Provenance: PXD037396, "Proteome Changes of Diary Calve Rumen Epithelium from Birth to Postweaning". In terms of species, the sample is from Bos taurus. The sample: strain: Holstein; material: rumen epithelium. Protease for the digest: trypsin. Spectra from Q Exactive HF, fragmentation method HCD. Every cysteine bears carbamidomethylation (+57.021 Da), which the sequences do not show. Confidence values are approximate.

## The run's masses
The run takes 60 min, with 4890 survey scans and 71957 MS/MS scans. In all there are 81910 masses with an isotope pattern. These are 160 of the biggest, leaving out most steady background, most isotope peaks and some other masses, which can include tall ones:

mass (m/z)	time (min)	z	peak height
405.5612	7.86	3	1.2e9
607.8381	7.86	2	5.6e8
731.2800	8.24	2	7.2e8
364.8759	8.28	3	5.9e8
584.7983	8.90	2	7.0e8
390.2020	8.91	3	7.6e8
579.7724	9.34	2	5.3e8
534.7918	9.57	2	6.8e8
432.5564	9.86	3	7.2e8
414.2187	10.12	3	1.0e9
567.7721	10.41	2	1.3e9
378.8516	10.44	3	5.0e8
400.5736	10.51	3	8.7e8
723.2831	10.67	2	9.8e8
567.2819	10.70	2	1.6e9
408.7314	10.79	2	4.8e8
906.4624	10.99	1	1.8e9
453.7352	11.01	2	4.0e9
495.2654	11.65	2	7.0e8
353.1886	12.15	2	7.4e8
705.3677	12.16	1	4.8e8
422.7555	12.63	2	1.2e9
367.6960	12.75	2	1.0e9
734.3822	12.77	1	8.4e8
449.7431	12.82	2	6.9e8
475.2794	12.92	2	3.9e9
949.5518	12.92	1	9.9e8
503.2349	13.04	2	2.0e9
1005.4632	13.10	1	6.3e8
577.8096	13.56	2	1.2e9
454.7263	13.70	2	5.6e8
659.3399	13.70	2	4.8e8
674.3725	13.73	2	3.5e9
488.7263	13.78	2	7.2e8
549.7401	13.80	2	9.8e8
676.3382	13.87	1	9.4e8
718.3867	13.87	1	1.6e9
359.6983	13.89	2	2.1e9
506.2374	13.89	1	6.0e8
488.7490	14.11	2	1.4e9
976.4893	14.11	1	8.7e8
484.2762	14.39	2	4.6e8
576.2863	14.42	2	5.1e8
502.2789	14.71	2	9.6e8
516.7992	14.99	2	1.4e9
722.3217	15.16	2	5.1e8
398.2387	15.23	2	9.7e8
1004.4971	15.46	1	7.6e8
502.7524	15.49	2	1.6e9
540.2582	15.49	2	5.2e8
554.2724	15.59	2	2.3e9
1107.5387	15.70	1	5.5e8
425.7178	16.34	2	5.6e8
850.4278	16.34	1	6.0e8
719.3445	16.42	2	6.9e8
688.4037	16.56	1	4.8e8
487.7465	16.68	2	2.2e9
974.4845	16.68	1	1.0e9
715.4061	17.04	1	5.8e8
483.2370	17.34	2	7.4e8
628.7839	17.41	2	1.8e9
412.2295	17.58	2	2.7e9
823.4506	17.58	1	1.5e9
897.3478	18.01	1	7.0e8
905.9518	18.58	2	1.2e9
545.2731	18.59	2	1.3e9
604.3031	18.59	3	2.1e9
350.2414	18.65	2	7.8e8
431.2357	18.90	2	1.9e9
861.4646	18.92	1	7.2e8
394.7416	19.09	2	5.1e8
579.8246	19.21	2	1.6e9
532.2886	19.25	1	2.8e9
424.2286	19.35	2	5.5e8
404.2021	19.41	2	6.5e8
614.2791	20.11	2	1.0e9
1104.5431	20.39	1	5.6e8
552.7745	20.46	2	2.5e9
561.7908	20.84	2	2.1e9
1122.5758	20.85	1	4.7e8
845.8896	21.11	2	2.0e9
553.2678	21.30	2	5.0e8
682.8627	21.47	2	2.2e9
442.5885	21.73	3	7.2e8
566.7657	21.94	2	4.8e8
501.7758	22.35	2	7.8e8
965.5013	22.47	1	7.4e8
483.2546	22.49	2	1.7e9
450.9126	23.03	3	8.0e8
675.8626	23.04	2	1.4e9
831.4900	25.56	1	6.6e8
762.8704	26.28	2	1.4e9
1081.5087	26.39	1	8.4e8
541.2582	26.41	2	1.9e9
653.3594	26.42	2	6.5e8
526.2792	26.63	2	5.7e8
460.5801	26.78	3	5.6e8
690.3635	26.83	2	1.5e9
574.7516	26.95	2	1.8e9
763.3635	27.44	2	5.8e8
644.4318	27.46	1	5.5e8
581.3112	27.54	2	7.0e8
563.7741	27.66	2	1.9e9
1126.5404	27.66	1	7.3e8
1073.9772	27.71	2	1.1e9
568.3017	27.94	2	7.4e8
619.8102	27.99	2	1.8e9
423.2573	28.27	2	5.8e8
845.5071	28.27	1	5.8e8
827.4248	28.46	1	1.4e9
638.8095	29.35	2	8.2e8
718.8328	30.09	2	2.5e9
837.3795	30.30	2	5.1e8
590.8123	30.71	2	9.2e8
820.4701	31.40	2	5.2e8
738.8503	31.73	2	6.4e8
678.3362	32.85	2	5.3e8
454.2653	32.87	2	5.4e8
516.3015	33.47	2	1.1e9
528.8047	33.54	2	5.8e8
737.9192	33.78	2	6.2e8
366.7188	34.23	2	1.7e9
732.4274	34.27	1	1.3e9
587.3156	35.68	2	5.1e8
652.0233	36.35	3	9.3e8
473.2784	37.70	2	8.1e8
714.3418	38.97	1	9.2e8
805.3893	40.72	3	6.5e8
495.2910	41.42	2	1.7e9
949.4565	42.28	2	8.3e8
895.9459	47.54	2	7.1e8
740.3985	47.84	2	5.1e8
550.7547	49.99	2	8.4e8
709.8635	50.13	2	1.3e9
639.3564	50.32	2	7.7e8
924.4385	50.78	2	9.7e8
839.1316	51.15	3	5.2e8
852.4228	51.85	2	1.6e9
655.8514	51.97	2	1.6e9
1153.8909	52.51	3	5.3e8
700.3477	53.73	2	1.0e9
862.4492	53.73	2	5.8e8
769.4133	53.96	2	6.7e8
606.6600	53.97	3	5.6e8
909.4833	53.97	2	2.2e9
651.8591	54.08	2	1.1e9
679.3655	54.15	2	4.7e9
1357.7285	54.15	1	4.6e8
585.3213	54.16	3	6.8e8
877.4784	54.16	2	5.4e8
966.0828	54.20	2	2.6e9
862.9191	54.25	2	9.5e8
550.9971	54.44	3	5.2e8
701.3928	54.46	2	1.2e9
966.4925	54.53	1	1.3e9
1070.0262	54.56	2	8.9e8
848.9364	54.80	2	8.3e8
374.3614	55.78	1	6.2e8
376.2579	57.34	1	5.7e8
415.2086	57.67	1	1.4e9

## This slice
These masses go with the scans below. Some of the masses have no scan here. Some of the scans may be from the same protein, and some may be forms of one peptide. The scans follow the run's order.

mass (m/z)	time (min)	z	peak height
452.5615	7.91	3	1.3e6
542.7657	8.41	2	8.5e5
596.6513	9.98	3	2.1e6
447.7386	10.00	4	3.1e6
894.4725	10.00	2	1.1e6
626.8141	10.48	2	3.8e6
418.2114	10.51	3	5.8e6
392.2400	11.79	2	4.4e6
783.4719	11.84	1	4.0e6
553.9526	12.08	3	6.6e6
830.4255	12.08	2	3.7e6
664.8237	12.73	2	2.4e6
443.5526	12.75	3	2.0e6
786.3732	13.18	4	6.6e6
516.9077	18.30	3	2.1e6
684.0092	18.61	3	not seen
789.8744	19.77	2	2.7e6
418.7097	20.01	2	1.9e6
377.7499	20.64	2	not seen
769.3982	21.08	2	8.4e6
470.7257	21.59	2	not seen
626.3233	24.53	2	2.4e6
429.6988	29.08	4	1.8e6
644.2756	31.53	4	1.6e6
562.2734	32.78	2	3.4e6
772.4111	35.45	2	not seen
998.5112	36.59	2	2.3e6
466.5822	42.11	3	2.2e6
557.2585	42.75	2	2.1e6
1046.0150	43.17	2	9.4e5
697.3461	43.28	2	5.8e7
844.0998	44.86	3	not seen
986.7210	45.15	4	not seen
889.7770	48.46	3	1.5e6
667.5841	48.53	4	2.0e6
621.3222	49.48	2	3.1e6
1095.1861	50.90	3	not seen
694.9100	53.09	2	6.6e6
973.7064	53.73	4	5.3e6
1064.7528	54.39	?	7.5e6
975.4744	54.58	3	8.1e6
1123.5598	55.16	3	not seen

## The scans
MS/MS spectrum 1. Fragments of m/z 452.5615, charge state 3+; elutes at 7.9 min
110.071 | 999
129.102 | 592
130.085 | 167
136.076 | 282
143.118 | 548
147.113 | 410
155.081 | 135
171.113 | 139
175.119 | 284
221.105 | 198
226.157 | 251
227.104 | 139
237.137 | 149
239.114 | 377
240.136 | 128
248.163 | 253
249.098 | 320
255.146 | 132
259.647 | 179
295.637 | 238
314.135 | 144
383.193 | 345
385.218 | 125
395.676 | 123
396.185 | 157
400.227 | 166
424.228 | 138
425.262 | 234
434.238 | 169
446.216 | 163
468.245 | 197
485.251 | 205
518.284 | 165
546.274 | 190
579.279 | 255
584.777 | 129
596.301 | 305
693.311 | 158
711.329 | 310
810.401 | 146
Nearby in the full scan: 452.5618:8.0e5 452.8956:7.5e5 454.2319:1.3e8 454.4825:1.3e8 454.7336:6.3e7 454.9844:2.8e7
Peak labels:
* 110.071 = imm. H
* 129.102 = y1-H2O
* 130.085 = y1-NH3
* 136.076 = imm. Y
* 143.118 = a2
* 147.113 = y1
* 171.113 = b2
* 221.105 = int. HT-H2O
* 237.137 = int. VH
* 239.114 = int. HT
* 248.163 = y2
* 468.245 = y4
* 518.284 = a5
* 546.274 = b5
* 579.279 = y5-NH3
* 584.777 = y10-NH3++
* 596.301 = y5
* 693.311 = y6-H2O
* 711.329 = y6
* 810.401 = y7
Sequence: AVHTHVN[+0.9840]QGYTK (firm)

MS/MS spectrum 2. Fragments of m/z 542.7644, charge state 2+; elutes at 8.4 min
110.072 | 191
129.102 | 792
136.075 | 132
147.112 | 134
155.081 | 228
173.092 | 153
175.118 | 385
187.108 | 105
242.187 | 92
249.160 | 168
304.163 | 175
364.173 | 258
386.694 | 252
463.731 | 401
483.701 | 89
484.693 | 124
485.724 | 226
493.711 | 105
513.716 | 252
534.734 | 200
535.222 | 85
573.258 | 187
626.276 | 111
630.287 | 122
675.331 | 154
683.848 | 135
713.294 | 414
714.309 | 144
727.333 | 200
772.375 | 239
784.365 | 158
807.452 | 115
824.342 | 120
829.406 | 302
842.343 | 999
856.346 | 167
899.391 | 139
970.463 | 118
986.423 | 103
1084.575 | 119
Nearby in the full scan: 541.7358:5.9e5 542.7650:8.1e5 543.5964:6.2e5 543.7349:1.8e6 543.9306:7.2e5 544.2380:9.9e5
Peak labels:
* 129.102 = y1-H2O
* 147.112 = y1
* 386.694 = y8++
* 463.731 = y10++
* 675.331 = y7
* 772.375 = y8
* 829.406 = y9
Sequence: SAPGPGPTDASK (good)

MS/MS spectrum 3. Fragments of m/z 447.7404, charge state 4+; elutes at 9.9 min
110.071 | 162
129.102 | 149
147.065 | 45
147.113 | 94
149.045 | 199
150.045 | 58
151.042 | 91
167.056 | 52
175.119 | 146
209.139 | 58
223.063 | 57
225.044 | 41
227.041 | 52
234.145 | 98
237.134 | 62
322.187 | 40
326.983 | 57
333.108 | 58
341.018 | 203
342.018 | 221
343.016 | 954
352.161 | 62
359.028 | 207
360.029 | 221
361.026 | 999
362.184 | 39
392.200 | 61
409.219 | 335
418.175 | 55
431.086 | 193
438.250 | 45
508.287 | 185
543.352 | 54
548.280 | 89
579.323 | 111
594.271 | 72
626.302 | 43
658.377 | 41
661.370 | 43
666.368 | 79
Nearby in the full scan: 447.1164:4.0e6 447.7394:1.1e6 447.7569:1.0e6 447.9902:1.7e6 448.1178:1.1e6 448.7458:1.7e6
Peak labels:
* 110.071 = imm. H
* 175.119 = y1
* 322.187 = y2
* 409.219 = y3
* 508.287 = y4
* 579.323 = y5
Sequence: KVAHSEKPGSTSAVSFR (good)
Likely interfering peptide: HVDPVISK/2 at m/z 447.76, with y1 147.113, y2 234.145, b2 237.134, b3 352.161, y5 543.352, b5 548.280, y6 658.377, b6 661.370

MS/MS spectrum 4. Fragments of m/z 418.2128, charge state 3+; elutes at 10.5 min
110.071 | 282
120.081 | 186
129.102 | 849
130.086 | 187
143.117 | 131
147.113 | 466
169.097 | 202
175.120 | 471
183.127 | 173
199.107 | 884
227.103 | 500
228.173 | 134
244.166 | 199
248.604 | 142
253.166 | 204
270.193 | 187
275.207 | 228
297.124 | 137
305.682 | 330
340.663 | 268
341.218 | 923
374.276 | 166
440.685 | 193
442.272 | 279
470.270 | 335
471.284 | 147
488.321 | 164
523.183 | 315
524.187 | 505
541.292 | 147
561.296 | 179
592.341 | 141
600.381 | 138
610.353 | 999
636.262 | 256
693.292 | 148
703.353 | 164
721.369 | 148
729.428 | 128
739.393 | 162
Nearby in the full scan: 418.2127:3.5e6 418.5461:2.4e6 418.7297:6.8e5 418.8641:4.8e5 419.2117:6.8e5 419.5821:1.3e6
Peak labels:
* 120.081 = imm. F
* 129.102 = y1-H2O
* 130.086 = y1-NH3
* 147.113 = y1
* 275.207 = y2
* 374.276 = y3
* 488.321 = y4
* 523.183 = b4
* 561.296 = y9++
Sequence: MN[+0.9840]EFLENVKK (good)

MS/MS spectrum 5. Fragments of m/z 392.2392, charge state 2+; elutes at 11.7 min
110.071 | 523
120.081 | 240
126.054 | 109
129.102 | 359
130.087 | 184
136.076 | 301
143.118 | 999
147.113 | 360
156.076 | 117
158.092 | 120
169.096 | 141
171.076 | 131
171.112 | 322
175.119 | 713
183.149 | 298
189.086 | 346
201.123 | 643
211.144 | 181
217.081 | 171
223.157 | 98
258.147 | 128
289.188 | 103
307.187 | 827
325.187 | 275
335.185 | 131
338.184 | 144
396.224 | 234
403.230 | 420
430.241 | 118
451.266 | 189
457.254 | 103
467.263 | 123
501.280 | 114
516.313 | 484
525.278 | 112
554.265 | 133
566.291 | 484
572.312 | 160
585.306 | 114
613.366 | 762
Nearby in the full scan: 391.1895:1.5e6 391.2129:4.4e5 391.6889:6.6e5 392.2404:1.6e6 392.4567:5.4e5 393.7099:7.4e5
Peak labels:
* 129.102 = y1-H2O
* 130.087 = y1-NH3
* 143.118 = a2
* 147.113 = y1
* 171.112 = b2
* 183.149 = int. PL-CO
* 201.123 = y2-NH3
* 211.144 = int. PL
* 289.188 = y3
* 307.187 = y6++
* 325.187 = int. PLN
* 396.224 = int. PLNA
* 403.230 = y4
* 467.263 = int. PLNAA
* 516.313 = y5
* 613.366 = y6
Sequence: AVPLNAAK (firm)

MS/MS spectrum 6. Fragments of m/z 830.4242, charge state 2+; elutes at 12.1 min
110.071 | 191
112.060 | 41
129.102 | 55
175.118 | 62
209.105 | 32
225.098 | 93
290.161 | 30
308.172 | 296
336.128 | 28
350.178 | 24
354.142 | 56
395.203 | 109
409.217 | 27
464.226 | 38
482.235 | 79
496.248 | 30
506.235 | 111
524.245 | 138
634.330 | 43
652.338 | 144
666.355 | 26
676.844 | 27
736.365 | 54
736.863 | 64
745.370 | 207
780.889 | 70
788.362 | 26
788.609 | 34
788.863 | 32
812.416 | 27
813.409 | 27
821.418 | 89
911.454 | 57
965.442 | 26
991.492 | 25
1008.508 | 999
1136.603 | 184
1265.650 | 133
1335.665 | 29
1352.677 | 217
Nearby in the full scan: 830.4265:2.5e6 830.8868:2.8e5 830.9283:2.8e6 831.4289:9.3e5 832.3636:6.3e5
Peak labels:
* 110.071 = imm. H
* 175.118 = y1
* 209.105 = int. AH
* 225.098 = int. HS
* 290.161 = b3-H2O
* 308.172 = b3
* 336.128 = int. HSE-H2O
* 354.142 = int. HSE
* 395.203 = b4
* 409.217 = y3
* 482.235 = int. HSEK
* 496.248 = y10-NH3++
* 506.235 = b5-H2O
* 524.245 = b5
* 634.330 = b6-H2O
* 652.338 = b6
* 666.355 = y6
* 676.844 = y13++
* 736.365 = y14-H2O++
* 736.863 = y14-NH3++
* 745.370 = y14++
* 780.889 = y15++
* 821.418 = precursor-H2O++
* 911.454 = y9
* 1008.508 = y10
* 1136.603 = y11
* 1265.650 = y12
* 1352.677 = y13
Sequence: VAHSEKPGSTSAVSFR (firm)

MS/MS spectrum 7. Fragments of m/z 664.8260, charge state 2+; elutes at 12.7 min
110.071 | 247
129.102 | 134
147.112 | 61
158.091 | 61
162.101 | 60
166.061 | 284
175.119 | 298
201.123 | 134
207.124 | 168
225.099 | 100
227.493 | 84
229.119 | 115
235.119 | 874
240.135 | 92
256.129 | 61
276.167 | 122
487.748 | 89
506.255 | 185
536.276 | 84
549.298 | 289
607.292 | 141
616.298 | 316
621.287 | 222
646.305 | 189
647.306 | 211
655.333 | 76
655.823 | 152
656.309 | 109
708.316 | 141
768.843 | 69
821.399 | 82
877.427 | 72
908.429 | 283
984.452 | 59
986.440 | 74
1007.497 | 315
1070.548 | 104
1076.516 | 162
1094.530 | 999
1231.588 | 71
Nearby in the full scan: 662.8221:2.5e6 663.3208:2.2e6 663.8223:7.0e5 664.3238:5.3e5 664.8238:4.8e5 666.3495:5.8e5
Peak labels:
* 110.071 = imm. H
* 158.091 = y1-NH3
* 175.119 = y1
* 201.123 = int. SL
* 207.124 = a2
* 225.099 = int. HS
* 235.119 = b2
* 276.167 = y2
* 506.255 = y4
* 607.292 = y11-H2O++
* 616.298 = y11++
* 621.287 = y5
* 655.823 = precursor-H2O++
* 656.309 = precursor-NH3++
* 708.316 = y6
* 821.399 = y7
* 908.429 = y8
* 1007.497 = y9
* 1076.516 = y10-H2O
* 1094.530 = y10
* 1231.588 = y11
Sequence: PHSVSLSDTETR (firm)

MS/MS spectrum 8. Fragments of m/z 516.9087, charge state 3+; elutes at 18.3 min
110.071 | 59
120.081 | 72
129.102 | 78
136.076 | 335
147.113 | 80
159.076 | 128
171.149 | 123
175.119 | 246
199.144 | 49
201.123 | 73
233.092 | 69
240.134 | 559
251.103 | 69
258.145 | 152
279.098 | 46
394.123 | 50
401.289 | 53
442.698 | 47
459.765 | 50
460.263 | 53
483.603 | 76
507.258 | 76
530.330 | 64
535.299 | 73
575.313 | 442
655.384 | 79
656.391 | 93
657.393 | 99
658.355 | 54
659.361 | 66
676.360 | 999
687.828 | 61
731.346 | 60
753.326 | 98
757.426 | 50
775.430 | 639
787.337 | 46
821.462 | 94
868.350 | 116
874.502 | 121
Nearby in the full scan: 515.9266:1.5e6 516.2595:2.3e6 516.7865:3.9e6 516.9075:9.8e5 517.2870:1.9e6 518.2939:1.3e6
Peak labels:
* 175.119 = y1
* 401.289 = y3
* 530.330 = y4
* 687.828 = y11++
* 731.346 = y12++
Sequence: SSGREEEDEELLR (good)
Likely interfering peptide: YDDMASAMK/2 at m/z 516.21, with y1 147.113, b2 279.098, b3 394.123, y5 507.258, y7 753.326, y8 868.350

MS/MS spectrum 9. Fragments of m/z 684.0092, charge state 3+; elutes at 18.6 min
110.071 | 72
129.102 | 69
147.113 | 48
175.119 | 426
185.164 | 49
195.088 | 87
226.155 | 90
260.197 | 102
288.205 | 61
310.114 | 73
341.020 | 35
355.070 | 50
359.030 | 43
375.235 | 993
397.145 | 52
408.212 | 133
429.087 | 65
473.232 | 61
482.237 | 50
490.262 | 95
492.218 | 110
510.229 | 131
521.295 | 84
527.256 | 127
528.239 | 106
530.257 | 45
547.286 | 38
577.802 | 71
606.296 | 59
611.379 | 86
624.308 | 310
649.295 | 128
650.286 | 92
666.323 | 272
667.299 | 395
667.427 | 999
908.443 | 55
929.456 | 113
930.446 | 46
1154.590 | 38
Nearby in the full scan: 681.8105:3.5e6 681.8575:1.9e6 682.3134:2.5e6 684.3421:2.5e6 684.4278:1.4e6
Peak labels:
* 110.071 = imm. H
* 175.119 = y1
* 908.443 = y8
* 929.456 = b18-H2O++
Sequence: QDGPVPKPHSVSLSDTETR (tentative)

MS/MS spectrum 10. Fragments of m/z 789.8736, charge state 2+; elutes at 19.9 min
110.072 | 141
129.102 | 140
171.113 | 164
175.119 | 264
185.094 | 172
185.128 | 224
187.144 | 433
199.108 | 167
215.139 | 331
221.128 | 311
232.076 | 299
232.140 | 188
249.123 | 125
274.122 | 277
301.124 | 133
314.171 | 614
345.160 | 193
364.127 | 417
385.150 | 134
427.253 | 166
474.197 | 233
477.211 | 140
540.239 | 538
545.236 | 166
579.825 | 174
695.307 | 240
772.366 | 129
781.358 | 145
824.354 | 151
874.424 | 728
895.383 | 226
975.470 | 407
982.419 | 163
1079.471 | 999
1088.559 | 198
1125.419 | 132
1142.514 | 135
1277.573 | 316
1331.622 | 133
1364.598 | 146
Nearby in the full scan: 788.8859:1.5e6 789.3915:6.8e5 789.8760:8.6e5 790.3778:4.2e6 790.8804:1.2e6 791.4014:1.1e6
Peak labels:
* 175.119 = y1
* 187.144 = a2
* 215.139 = b2
* 232.140 = y2
* 540.239 = y10++
* 695.307 = y6
* 781.358 = precursor-NH3++
* 824.354 = y7
* 895.383 = y8
* 982.419 = y9
* 1079.471 = y10
* 1277.573 = y12
* 1364.598 = y13
Sequence: TLSPTPSAEGYQDGR (firm)

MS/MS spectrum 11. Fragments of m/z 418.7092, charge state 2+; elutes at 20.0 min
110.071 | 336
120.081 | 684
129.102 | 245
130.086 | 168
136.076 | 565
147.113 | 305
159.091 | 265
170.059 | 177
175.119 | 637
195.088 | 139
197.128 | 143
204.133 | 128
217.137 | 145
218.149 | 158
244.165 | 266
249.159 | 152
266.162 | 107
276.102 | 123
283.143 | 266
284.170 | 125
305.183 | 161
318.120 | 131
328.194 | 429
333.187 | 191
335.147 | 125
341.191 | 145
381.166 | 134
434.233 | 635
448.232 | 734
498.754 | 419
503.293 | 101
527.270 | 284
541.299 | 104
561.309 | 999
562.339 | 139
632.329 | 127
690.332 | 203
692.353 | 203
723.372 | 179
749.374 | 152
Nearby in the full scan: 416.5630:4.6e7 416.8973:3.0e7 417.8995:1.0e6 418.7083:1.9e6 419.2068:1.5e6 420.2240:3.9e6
Peak labels:
* 175.119 = y1
* 276.102 = b3
* 318.120 = y2-NH3
* 335.147 = y2
* 448.232 = y3
* 561.309 = y4
* 692.353 = y5
* 749.374 = y6
Sequence: SGMILCR (firm)

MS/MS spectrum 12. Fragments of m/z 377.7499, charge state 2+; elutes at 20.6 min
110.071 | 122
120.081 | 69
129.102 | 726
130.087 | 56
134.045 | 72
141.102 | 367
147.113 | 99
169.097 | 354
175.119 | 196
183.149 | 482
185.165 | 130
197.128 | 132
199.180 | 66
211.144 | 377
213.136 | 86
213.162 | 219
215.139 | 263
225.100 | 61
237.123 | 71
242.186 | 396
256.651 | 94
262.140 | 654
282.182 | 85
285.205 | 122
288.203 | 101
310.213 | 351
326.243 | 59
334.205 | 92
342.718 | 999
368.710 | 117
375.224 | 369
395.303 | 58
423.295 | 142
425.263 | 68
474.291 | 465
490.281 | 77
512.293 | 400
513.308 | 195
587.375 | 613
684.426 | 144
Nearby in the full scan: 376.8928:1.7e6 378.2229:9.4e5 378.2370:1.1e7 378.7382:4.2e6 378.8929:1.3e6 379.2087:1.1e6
Peak labels:
* 175.119 = y1
* 197.128 = b4-NH3++
* 242.186 = b2
* 282.182 = b6-NH3++
* 288.203 = y2
* 513.308 = y5
Sequence: KLPAGIR (good)
Likely interfering peptide: APLVLKD/2 at m/z 378.24, with y1 134.045, b2 169.097, y2 262.140, y3 375.224, y4 474.291, y5 587.375, y6 684.426

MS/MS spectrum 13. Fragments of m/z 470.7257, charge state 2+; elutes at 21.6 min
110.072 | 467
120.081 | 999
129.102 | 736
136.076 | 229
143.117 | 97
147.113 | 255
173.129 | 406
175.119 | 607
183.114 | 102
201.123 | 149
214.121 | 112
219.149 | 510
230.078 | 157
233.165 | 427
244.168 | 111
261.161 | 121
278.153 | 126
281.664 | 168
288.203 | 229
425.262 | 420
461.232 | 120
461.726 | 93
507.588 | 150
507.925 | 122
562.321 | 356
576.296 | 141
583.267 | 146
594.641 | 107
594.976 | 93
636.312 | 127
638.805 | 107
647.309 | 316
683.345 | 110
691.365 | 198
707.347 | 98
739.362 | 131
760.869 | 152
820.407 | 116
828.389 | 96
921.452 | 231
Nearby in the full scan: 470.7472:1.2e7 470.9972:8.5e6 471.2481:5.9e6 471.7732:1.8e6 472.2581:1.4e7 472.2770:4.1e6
Peak labels:
* 129.102 = y1-H2O
* 136.076 = imm. Y
* 147.113 = y1
* 278.153 = y2
* 461.726 = precursor-H2O++
* 683.345 = y5
Sequence: QEYLEMK (good)

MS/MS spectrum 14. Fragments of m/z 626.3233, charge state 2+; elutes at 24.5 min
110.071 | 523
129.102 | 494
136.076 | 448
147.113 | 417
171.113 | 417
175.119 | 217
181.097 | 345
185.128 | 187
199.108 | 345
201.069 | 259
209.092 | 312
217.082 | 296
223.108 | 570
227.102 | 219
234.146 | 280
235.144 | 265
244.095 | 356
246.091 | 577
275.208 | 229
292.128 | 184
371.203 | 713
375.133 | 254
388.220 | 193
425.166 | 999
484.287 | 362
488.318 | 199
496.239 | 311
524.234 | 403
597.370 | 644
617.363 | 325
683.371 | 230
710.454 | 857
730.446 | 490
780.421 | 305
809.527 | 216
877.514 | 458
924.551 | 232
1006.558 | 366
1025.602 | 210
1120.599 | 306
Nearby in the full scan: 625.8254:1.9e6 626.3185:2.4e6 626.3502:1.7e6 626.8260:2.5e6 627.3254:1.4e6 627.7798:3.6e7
Compared with scan 4, this peptide measures about 0.98 Da lighter. The peaks in common include scan 4's y1, y2 and y4.
Peak labels:
* 129.102 = y1-H2O
* 147.113 = y1
* 246.091 = b2
* 275.208 = y2
* 375.133 = b3
* 488.318 = y4
* 617.363 = y5
* 730.446 = y6
* 877.514 = y7
* 1006.558 = y8
* 1120.599 = y9
Sequence: MNEFLENVKK (firm)
Likely interfering peptide: EPTDVIIIHSK/2 at m/z 626.35, with b2 227.102, y2 234.146, y3 371.203, y4 484.287, y5 597.370, y6 710.454, y7 809.527, y8 924.551, y9 1025.602

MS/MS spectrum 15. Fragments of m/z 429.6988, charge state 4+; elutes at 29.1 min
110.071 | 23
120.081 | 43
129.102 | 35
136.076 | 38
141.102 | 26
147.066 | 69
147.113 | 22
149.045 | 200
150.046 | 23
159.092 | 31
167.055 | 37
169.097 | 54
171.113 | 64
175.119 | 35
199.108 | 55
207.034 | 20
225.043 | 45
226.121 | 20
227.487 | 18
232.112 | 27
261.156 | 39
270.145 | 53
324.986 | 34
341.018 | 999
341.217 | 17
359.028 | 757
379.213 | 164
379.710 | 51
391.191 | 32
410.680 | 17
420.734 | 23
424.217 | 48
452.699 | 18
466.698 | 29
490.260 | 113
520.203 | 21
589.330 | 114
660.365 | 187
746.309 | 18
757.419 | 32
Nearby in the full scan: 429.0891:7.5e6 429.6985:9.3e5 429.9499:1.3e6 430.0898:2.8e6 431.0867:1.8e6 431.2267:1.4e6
Peak labels:
* 110.071 = imm. H
* 120.081 = imm. F
* 129.102 = y1-H2O
* 136.076 = imm. Y
* 147.113 = y1
* 159.092 = imm. W
* 261.156 = y2
* 424.217 = y3
* 466.698 = b7++
* 520.203 = b4
* 746.309 = b6
Sequence: MNHHPEWFNVYNK (good)

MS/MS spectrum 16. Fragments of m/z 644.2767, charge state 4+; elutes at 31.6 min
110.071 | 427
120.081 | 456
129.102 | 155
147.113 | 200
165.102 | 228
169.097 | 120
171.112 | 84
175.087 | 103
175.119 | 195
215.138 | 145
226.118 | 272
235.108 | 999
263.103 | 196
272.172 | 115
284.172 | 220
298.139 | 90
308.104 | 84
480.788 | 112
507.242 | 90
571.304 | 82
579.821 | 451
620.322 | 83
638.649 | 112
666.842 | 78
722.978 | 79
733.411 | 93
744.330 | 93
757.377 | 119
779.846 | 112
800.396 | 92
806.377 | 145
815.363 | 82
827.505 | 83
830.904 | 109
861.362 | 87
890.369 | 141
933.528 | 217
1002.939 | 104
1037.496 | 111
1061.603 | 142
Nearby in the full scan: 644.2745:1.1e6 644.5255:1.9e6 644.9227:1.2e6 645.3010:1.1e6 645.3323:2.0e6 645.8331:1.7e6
Peak labels:
* 110.071 = imm. H
* 120.081 = imm. F
* 129.102 = y1-H2O
* 147.113 = y1
* 235.108 = a2
* 263.103 = b2
* 284.172 = y2
* 1002.939 = y16++
Sequence: DFFCPQHSECICHVCVVDHK (good)

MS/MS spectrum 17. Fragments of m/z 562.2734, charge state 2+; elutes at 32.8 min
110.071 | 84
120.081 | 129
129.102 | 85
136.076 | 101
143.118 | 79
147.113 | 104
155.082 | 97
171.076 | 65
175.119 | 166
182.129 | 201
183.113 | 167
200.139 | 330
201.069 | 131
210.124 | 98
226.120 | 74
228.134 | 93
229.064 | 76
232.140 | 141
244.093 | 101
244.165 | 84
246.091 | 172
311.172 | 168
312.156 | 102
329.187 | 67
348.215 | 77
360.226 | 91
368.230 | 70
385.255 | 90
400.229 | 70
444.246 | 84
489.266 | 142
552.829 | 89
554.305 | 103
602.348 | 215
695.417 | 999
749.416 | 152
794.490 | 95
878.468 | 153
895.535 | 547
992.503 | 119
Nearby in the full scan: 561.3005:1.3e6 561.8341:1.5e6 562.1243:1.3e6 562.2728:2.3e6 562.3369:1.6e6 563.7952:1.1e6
Relative to scan 14, the neutral mass is about 128.10 Da lighter. The peaks in common include scan 14's b2 and y1. Moved by the same mass: that scan's y4 to 360.226 (y3 here), y5 to 489.266 (y4 here), y6 to 602.348 (y5 here), y7 to 749.416 (y6 here), y8 to 878.468 (y7 here).
Peak labels:
* 120.081 = imm. F
* 129.102 = y1-H2O
* 147.113 = y1
* 229.064 = b2-NH3
* 246.091 = b2
* 360.226 = y3
* 489.266 = y4
* 602.348 = y5
* 749.416 = y6
* 878.468 = y7
* 992.503 = y8
Sequence: MNEFLENVK (firm)
Likely interfering peptide: QVTVPNVPIR/2 at m/z 561.83, with y1 175.119, b2 228.134, y3 385.255, y6 695.417, y7 794.490, y8 895.535

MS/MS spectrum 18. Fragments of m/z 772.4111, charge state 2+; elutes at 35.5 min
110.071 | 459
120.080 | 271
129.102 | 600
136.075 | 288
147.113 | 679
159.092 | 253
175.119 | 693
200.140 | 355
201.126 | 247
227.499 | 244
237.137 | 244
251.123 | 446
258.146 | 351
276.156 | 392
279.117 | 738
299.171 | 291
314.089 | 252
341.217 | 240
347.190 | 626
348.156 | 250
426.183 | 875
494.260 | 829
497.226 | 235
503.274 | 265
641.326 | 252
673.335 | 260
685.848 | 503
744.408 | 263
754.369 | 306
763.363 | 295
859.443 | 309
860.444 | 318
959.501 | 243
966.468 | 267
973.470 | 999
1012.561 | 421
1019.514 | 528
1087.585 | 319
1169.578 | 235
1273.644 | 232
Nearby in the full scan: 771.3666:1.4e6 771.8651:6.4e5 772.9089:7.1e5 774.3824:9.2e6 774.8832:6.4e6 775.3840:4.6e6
Peak labels:
* 129.102 = y1-H2O
* 147.113 = y1
* 159.092 = imm. W
* 973.470 = y8
Sequence: KSELLPVEWNSNK (tentative)

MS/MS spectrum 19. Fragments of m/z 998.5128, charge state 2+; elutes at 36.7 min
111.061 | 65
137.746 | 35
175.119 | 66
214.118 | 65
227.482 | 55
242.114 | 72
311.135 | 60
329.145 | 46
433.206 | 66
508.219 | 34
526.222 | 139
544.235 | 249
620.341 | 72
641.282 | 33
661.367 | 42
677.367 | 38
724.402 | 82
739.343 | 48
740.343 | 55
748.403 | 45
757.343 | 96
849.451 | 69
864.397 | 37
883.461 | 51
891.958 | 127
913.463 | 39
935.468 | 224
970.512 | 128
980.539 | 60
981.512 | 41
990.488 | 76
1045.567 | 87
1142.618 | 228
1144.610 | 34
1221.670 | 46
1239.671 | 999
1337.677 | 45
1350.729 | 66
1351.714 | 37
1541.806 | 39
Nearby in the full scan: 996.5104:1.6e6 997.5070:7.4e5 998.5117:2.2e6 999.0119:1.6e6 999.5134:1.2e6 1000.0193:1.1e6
Peak labels:
* 214.118 = b2
* 242.114 = int. PGS
* 329.145 = int. PGSS
* 544.235 = int. PGSSSQ
* 620.341 = y5
* 677.367 = y6
* 739.343 = b8-H2O
* 748.403 = y7
* 757.343 = b8
* 849.451 = y8
* 891.958 = y18++
* 1045.567 = y10
* 1142.618 = y11
* 1221.670 = y12-H2O
* 1239.671 = y12
* 1350.729 = y13-NH3
* 1541.806 = y15
Sequence: VNPGSSSQPPPVTAGSLSWK (good)

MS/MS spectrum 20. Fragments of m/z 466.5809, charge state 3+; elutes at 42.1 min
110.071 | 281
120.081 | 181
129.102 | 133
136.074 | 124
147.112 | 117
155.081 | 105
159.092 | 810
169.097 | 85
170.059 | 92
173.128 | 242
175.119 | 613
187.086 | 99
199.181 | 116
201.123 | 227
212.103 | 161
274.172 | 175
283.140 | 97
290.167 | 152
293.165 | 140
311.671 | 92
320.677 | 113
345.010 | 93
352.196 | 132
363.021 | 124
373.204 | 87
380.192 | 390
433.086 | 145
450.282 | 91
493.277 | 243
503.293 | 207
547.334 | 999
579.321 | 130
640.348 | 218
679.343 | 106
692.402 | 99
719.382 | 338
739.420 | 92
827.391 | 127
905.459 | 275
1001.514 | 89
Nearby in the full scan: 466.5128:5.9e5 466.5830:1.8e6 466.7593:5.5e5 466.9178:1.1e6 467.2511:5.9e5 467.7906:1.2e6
Peak labels:
* 120.081 = imm. F
* 155.081 = b2
* 159.092 = imm. W
* 169.097 = int. PA
* 175.119 = y1
* 212.103 = b3
* 274.172 = y4++
* 283.140 = int. GGPA
* 352.196 = a5
* 380.192 = b5
* 450.282 = y3
* 493.277 = b6
* 547.334 = y4
* 719.382 = y6
* 905.459 = y7
* 1001.514 = y8-NH3
Sequence: PGGPALWGDPFKR (firm)

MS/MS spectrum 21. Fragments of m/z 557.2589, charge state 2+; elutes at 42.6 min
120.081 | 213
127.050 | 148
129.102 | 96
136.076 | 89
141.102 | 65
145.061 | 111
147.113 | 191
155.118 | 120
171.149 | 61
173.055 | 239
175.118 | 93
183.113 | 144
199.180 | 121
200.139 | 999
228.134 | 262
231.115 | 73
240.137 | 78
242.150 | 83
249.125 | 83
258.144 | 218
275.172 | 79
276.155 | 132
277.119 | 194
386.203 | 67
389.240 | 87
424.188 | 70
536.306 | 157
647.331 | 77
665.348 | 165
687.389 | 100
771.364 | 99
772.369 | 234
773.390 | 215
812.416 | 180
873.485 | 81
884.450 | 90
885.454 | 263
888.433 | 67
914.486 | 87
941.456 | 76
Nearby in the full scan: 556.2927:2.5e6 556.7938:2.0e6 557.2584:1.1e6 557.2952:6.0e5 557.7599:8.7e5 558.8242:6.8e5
Peak labels:
* 120.081 = imm. F
* 129.102 = y1-H2O
* 145.061 = a2
* 147.113 = y1
* 173.055 = b2
* 258.144 = y2-H2O
* 276.155 = y2
* 389.240 = y3
* 424.188 = int. FEF
* 536.306 = y4
* 665.348 = y5
* 812.416 = y6
* 941.456 = y7
Sequence: GDEFEFLEK (firm)

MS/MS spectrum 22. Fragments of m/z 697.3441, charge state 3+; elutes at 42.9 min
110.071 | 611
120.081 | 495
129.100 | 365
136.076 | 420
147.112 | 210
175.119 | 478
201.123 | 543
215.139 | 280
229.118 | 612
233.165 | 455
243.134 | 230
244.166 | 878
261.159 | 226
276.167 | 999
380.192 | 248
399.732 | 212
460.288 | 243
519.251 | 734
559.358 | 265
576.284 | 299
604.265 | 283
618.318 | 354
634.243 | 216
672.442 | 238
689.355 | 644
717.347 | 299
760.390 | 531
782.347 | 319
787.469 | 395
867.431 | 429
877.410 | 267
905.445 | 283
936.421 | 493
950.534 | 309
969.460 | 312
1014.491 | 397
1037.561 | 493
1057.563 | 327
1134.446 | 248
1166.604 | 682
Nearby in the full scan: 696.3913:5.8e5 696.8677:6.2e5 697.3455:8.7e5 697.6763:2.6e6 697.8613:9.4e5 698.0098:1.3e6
Peak labels:
* 110.071 = imm. H
* 175.119 = y1
* 215.139 = a2
* 243.134 = b2
* 276.167 = y2
* 519.251 = y5
* 618.318 = y6
* 689.355 = y7
* 760.390 = y8
* 782.347 = b6
* 936.421 = b8
* 1057.563 = y11
Sequence: IETDHWPGPPSLAAVGADTR (firm)

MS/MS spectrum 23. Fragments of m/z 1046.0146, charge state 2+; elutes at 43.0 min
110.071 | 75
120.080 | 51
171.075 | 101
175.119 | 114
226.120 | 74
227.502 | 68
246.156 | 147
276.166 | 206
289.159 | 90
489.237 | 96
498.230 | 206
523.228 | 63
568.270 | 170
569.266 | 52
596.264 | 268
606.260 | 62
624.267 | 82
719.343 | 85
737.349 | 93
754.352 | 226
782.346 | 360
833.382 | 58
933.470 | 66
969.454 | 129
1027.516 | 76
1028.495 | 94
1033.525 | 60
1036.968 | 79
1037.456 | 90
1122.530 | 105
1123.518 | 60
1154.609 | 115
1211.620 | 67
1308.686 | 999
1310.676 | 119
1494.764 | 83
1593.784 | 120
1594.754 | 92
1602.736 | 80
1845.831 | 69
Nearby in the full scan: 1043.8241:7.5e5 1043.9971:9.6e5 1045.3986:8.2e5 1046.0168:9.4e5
Peak labels:
* 110.071 = imm. H
* 175.119 = y1
* 276.166 = y2
* 568.270 = a5
* 596.264 = b5
* 754.352 = a6
* 782.346 = b6
* 1154.609 = y12
* 1211.620 = y13
* 1308.686 = y14
* 1494.764 = y15
Sequence: IETDHWPGPPSLAAVGADTR as its M+1 isotope (good)

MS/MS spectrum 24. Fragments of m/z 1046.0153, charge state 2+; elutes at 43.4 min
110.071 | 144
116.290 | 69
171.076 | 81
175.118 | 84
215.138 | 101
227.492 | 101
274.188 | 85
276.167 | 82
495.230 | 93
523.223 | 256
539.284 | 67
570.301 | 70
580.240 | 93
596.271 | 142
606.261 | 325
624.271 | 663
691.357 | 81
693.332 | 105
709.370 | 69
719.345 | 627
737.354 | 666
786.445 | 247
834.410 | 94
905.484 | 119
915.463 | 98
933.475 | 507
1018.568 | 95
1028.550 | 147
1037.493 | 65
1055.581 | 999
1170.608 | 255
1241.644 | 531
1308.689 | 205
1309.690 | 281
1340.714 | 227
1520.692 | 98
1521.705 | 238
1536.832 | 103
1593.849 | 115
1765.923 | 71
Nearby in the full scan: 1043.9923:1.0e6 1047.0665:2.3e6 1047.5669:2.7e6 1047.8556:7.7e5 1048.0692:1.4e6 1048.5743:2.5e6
Peak labels:
* 110.071 = imm. H
* 175.118 = y1
* 215.138 = a2
* 276.167 = y2
* 596.271 = b5
* 915.463 = y18-H2O++
* 1308.689 = y14
* 1309.690 = y14 isotope
Sequence: IETDHWPGPPSLAAVGADTR as its M+1 isotope (tentative)

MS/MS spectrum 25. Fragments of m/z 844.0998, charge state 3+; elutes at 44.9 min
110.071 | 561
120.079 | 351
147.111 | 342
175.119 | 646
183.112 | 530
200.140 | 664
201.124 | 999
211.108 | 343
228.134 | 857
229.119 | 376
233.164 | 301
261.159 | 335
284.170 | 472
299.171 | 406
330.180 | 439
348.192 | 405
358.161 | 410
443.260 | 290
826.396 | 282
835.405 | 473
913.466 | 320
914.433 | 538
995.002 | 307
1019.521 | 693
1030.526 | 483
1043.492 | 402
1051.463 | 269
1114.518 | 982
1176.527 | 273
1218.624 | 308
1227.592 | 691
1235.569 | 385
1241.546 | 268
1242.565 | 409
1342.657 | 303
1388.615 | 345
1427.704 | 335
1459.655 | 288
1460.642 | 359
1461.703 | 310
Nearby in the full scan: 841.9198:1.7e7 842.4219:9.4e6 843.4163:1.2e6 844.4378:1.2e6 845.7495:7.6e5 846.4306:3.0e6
Peak labels:
* 110.071 = imm. H
* 147.111 = y1
* 201.124 = a2
* 211.108 = b2-H2O
* 229.119 = b2
* 284.170 = y2
* 348.192 = int. LAY
* 358.161 = b3
* 913.466 = y15++
* 995.002 = y16++
* 1030.526 = y17++
* 1342.657 = y11
Sequence: EVELAYLEQLHGQ[+0.9840]HEAWLVHK (fair); alternatively EVELAYLEQ[+0.9840]LHGQHEAWLVHK (speculative)
Positional isomers that this scan does not fully resolve.

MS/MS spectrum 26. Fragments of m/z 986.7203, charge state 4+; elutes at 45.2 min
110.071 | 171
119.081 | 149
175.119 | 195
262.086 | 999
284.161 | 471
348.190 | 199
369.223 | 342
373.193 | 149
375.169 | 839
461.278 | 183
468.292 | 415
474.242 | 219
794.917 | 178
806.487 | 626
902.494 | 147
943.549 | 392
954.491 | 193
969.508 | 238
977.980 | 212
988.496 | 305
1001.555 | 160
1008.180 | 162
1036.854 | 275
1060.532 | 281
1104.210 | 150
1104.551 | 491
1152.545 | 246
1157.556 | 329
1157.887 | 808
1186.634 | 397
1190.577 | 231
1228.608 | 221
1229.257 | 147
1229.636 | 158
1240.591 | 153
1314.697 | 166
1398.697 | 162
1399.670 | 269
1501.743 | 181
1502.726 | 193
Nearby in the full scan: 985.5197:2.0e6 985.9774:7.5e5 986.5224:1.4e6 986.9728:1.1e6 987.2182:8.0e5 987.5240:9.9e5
Peak labels:
* 110.071 = imm. H
* 175.119 = y1
* 262.086 = b2
* 373.193 = int. CLV
* 375.169 = b3
* 468.292 = y4
* 474.242 = b4
* 794.917 = y14++
* 806.487 = y7
* 943.549 = y8
* 1036.854 = y26+++
* 1060.532 = y27+++
* 1104.210 = y28+++
* 1104.551 = y28+++ isotope
* 1157.556 = y29+++
* 1157.887 = y29+++ isotope
* 1186.634 = y10
* 1190.577 = y30+++
* 1502.726 = y25-NH3++
Sequence: TCLVCMASFCQEHLRPHLDSPAFQDHPLQPPVR (good)

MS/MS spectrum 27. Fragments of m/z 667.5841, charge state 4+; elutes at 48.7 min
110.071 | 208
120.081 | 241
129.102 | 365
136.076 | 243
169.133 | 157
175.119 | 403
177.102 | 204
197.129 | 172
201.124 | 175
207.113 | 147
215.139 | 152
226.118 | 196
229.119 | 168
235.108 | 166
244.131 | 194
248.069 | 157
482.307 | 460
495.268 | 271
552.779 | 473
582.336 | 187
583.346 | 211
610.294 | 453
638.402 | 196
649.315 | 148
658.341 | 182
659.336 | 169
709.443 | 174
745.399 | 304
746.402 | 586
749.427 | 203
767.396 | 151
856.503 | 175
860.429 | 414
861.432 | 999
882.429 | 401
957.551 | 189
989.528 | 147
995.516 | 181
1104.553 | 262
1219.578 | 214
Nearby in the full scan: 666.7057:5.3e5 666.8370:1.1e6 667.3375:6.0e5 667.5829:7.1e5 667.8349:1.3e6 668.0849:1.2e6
Peak labels:
* 110.071 = imm. H
* 120.081 = imm. F
* 136.076 = imm. Y
* 175.119 = y1
* 248.069 = b2
* 482.307 = y4
* 638.402 = y6
* 709.443 = y7
* 856.503 = y8
* 957.551 = y9
Sequence: CSYQPSVEGVHMVHVTFAGVPIPR (good)

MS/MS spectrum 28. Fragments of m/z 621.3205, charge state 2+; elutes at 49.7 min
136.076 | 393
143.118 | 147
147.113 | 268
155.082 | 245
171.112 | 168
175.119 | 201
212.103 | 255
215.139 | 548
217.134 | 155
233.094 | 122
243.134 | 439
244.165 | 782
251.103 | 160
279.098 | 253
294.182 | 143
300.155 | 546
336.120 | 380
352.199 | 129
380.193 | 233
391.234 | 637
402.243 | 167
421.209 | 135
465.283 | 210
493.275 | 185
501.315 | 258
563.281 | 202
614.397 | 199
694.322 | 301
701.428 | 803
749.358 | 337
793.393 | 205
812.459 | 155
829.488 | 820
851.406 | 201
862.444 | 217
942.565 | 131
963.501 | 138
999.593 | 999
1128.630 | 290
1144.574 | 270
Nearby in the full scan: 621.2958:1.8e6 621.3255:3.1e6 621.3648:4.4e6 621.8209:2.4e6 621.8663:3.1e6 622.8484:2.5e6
Against scan 20, the neutral mass is about 156.09 Da lighter. The peaks in common include scan 20's b2, b3, b5 and b6. Shifted by that mass: scan 20's y3 to 294.182 (y2 here), y4 to 391.234 (y3 here), y6 to 563.281 (y5 here), y7 to 749.358 (y6 here).
Peak labels:
* 147.113 = y1
* 155.082 = b2
* 212.103 = b3
* 294.182 = y2
* 352.199 = a5
* 380.193 = b5
* 391.234 = y3
* 465.283 = a6
* 493.275 = b6
* 563.281 = y5
* 749.358 = y6
* 851.406 = b9
* 862.444 = y7
* 1144.574 = y11
Sequence: PGGPALWGDPFK (firm)

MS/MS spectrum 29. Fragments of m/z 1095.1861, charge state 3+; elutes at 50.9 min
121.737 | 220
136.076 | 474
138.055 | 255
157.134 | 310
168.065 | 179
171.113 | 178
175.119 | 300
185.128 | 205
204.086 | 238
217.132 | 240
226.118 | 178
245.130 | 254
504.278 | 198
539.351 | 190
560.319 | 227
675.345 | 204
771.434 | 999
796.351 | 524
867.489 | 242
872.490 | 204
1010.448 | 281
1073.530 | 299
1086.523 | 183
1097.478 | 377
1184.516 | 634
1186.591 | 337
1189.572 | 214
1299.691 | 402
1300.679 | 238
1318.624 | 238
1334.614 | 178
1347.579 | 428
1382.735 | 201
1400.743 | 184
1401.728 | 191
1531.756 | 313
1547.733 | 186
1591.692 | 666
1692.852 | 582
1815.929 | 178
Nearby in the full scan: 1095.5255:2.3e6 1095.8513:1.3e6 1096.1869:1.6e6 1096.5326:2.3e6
Peak labels:
* 136.076 = imm. Y
* 157.134 = a2
* 175.119 = y1
* 185.128 = b2
* 217.132 = int. PF-CO
* 245.130 = int. PF
* 560.319 = y4
* 675.345 = y5
* 796.351 = y13++
* 1010.448 = y8
* 1073.530 = b9
* 1097.478 = y9
* 1184.516 = y10
* 1186.591 = b10
* 1299.691 = b11
* 1347.579 = y11
* 1382.735 = b12-H2O
* 1400.743 = b12
* 1591.692 = y13
* 1692.852 = b14
Sequence: AIYDIERPDLITYEPFYSSGYDDKQER (firm)

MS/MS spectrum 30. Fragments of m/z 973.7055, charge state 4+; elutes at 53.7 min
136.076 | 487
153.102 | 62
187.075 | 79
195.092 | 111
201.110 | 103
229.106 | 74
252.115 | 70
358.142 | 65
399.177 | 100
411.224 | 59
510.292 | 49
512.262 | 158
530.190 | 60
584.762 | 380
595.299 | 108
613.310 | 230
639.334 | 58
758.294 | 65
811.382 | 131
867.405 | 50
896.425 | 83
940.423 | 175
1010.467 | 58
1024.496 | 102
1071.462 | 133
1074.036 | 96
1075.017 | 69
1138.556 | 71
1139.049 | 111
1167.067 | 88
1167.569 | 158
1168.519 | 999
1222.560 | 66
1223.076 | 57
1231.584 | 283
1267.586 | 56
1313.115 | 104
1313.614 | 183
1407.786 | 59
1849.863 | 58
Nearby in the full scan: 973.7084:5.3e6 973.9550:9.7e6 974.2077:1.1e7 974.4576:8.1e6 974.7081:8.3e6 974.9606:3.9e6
Peak labels:
* 136.076 = imm. Y
* 358.142 = int. PME
* 399.177 = b4
* 411.224 = y3
* 510.292 = y4
* 512.262 = b5
* 530.190 = int. PMEGD
* 584.762 = y10++
* 595.299 = b6-H2O
* 613.310 = b6
* 639.334 = y5
* 811.382 = y7
* 896.425 = b9
* 940.423 = y8
* 1010.467 = b11
* 1024.496 = b20++
* 1071.462 = y9
* 1074.036 = b21++
* 1138.556 = b22++
* 1139.049 = b22++ isotope
* 1167.067 = b23++
* 1167.569 = b23++ isotope
* 1168.519 = y10
* 1231.584 = b24++
* 1267.586 = y11
* 1313.115 = b25++
* 1313.614 = b25++ isotope
Sequence: GHGFITPADGGPDIFLHISDVEGEYVPMEGDEVTYK (firm)

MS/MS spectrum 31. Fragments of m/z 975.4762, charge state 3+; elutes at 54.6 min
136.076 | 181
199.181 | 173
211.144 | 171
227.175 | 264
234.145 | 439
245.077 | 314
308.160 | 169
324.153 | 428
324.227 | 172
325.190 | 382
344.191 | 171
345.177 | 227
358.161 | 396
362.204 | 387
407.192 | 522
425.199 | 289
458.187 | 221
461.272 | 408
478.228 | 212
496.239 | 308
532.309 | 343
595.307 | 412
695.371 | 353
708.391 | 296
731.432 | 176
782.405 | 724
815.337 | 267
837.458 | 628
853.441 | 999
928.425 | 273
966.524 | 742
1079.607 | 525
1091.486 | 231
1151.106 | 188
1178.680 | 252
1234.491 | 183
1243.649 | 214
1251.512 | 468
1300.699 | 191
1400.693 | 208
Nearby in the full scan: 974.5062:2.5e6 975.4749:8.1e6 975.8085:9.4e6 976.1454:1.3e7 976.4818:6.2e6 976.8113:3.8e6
Peak labels:
* 136.076 = imm. Y
* 199.181 = int. IL-CO
* 227.175 = int. IL
* 234.145 = y2
* 245.077 = b2
* 324.153 = int. PPE
* 344.191 = y3-H2O
* 345.177 = y3-NH3
* 358.161 = b3
* 362.204 = y3
* 458.187 = int. LNDD
* 461.272 = y4
* 496.239 = int. PPETA
* 532.309 = y5
* 595.307 = int. PPETAV
* 695.371 = y6
* 782.405 = y7
* 815.337 = b7
* 837.458 = y16++
* 853.441 = y8
* 928.425 = b8
* 966.524 = y9
* 1079.607 = y10
* 1091.486 = b9
* 1178.680 = y11
* 1234.491 = b10-NH3
* 1251.512 = b10
Sequence: EDILNDDIYCPPETAVLLASYAVQSK (firm)

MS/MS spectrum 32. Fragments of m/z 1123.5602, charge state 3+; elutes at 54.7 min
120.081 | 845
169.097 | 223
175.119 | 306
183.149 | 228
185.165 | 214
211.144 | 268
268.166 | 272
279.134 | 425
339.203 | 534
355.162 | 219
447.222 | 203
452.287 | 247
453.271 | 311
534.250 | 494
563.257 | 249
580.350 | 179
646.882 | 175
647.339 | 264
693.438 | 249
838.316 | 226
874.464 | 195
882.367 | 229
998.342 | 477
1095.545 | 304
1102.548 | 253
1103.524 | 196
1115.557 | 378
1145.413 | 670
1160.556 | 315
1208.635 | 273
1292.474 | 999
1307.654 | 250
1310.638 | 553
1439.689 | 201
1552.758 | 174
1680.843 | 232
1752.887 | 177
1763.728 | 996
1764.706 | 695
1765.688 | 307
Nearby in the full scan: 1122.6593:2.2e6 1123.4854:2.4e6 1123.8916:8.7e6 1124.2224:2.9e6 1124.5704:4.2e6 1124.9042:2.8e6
Peak labels:
* 120.081 = imm. F
* 175.119 = y1
* 185.165 = a2
* 339.203 = int. PLQ
* 452.287 = int. PLQI
* 563.257 = y4
* 838.316 = y6
* 882.367 = y14++
* 998.342 = y7
* 1145.413 = y8
* 1292.474 = y9
* 1763.728 = y14
Sequence: LVPLQIQLTTLGNLTPSSTVFFCCDMQER (good)

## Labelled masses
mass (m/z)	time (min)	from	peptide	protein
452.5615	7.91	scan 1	AVHTHVN[+0.9840]QGYTK	NIPSNAP3A
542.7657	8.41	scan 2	SAPGPGPTDASK	FLNA
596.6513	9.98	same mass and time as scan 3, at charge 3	KVAHSEKPGSTSAVSFR	VAPA
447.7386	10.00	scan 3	KVAHSEKPGSTSAVSFR	VAPA
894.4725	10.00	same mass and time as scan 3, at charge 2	KVAHSEKPGSTSAVSFR	VAPA
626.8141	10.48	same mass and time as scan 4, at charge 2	MN[+0.9840]EFLENVKK	NIPSNAP3A
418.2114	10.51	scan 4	MN[+0.9840]EFLENVKK	NIPSNAP3A
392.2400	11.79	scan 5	AVPLNAAK	VAPA
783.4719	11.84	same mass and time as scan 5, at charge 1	AVPLNAAK	VAPA
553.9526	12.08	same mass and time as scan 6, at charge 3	VAHSEKPGSTSAVSFR	VAPA
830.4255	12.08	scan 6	VAHSEKPGSTSAVSFR	VAPA
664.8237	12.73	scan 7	PHSVSLSDTETR	VAPA
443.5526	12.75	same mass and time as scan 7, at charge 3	PHSVSLSDTETR	VAPA
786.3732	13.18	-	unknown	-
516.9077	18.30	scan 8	SSGREEEDEELLR	ABLIM1
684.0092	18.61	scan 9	QDGPVPKPHSVSLSDTETR (uncertain)	VAPA, if the peptide is right
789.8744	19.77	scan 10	TLSPTPSAEGYQDGR	ABLIM1
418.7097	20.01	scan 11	SGMILCR	LMO4
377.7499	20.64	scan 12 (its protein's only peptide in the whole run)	KLPAGIR	ABCA5 (rests on one peptide)
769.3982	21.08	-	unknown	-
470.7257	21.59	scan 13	QEYLEMK	TRIM25
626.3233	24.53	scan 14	MNEFLENVKK	NIPSNAP3A
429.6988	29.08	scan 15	MNHHPEWFNVYNK	TXNDC15
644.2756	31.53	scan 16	DFFCPQHSECICHVCVVDHK	TRIM25
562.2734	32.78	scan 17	MNEFLENVK	NIPSNAP3A
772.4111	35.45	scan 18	KSELLPVEWNSNK (uncertain)	PSMF1, if the peptide is right
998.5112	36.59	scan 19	VNPGSSSQPPPVTAGSLSWK	LMO4
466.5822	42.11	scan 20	PGGPALWGDPFKR	NIPSNAP3A
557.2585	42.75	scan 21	GDEFEFLEK	TRIM25
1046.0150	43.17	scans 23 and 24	IETDHWPGPPSLAAVGADTR as its M+1 isotope	ABLIM1
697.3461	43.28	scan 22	IETDHWPGPPSLAAVGADTR	ABLIM1
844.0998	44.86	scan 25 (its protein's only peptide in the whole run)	EVELAYLEQLHGQ[+0.9840]HEAWLVHK (uncertain)	DGUOK, if the peptide is right (rests on one peptide)
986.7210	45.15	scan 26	TCLVCMASFCQEHLRPHLDSPAFQDHPLQPPVR	TRIM25
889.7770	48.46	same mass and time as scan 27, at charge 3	CSYQPSVEGVHMVHVTFAGVPIPR	FLNA
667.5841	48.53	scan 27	CSYQPSVEGVHMVHVTFAGVPIPR	FLNA
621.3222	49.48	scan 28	PGGPALWGDPFK	NIPSNAP3A
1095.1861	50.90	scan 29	AIYDIERPDLITYEPFYSSGYDDKQER	ABLIM1
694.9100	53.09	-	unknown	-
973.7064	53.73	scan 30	GHGFITPADGGPDIFLHISDVEGEYVPMEGDEVTYK	CARHSP1
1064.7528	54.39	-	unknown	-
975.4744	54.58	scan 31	EDILNDDIYCPPETAVLLASYAVQSK	MSN
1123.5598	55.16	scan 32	LVPLQIQLTTLGNLTPSSTVFFCCDMQER	ISOC1

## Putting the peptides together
- Scans 1, 4, 14, 17, 20 and 28: 5 peptides of Nipsnap homolog 3A (NIPSNAP3A, G3X6L8). These scans cover residues 49-58 and 155-179 of its 247 residues.
- Scans 2 and 27: 2 peptides of Filamin A (FLNA, F1N169). These scans cover residues 444-467 and 2548-2559 of its 2647 residues.
- Scans 3, 5, 6 and 7: 4 peptides of Vesicle-associated membrane protein-associated protein A (VAPA, Q0VCY1). These scans cover residues 147-154, 162-173 and 205-221 of its 249 residues. Scan 9 may belong here too.
- Scans 8, 10, 22, 23 and 29: 4 peptides of Actin binding LIM protein 1 (ABLIM1, A0A3Q1MQ81). These scans cover residues 410-436, 445-459, 619-638 and 641-653 of its 835 residues. Scan 24 may belong here too.
- Scans 11 and 19: 2 peptides of LIM domain transcription factor LMO4 (LMO4, Q3SWZ8). These scans cover residues 2-21 and 68-74 of its 165 residues.
- Scans 13, 16, 21 and 26: 4 peptides of E3 ubiquitin/ISG15 ligase TRIM25 (TRIM25, A6QLA8). These scans cover residues 119-151, 166-185, 244-250 and 303-311 of its 631 residues.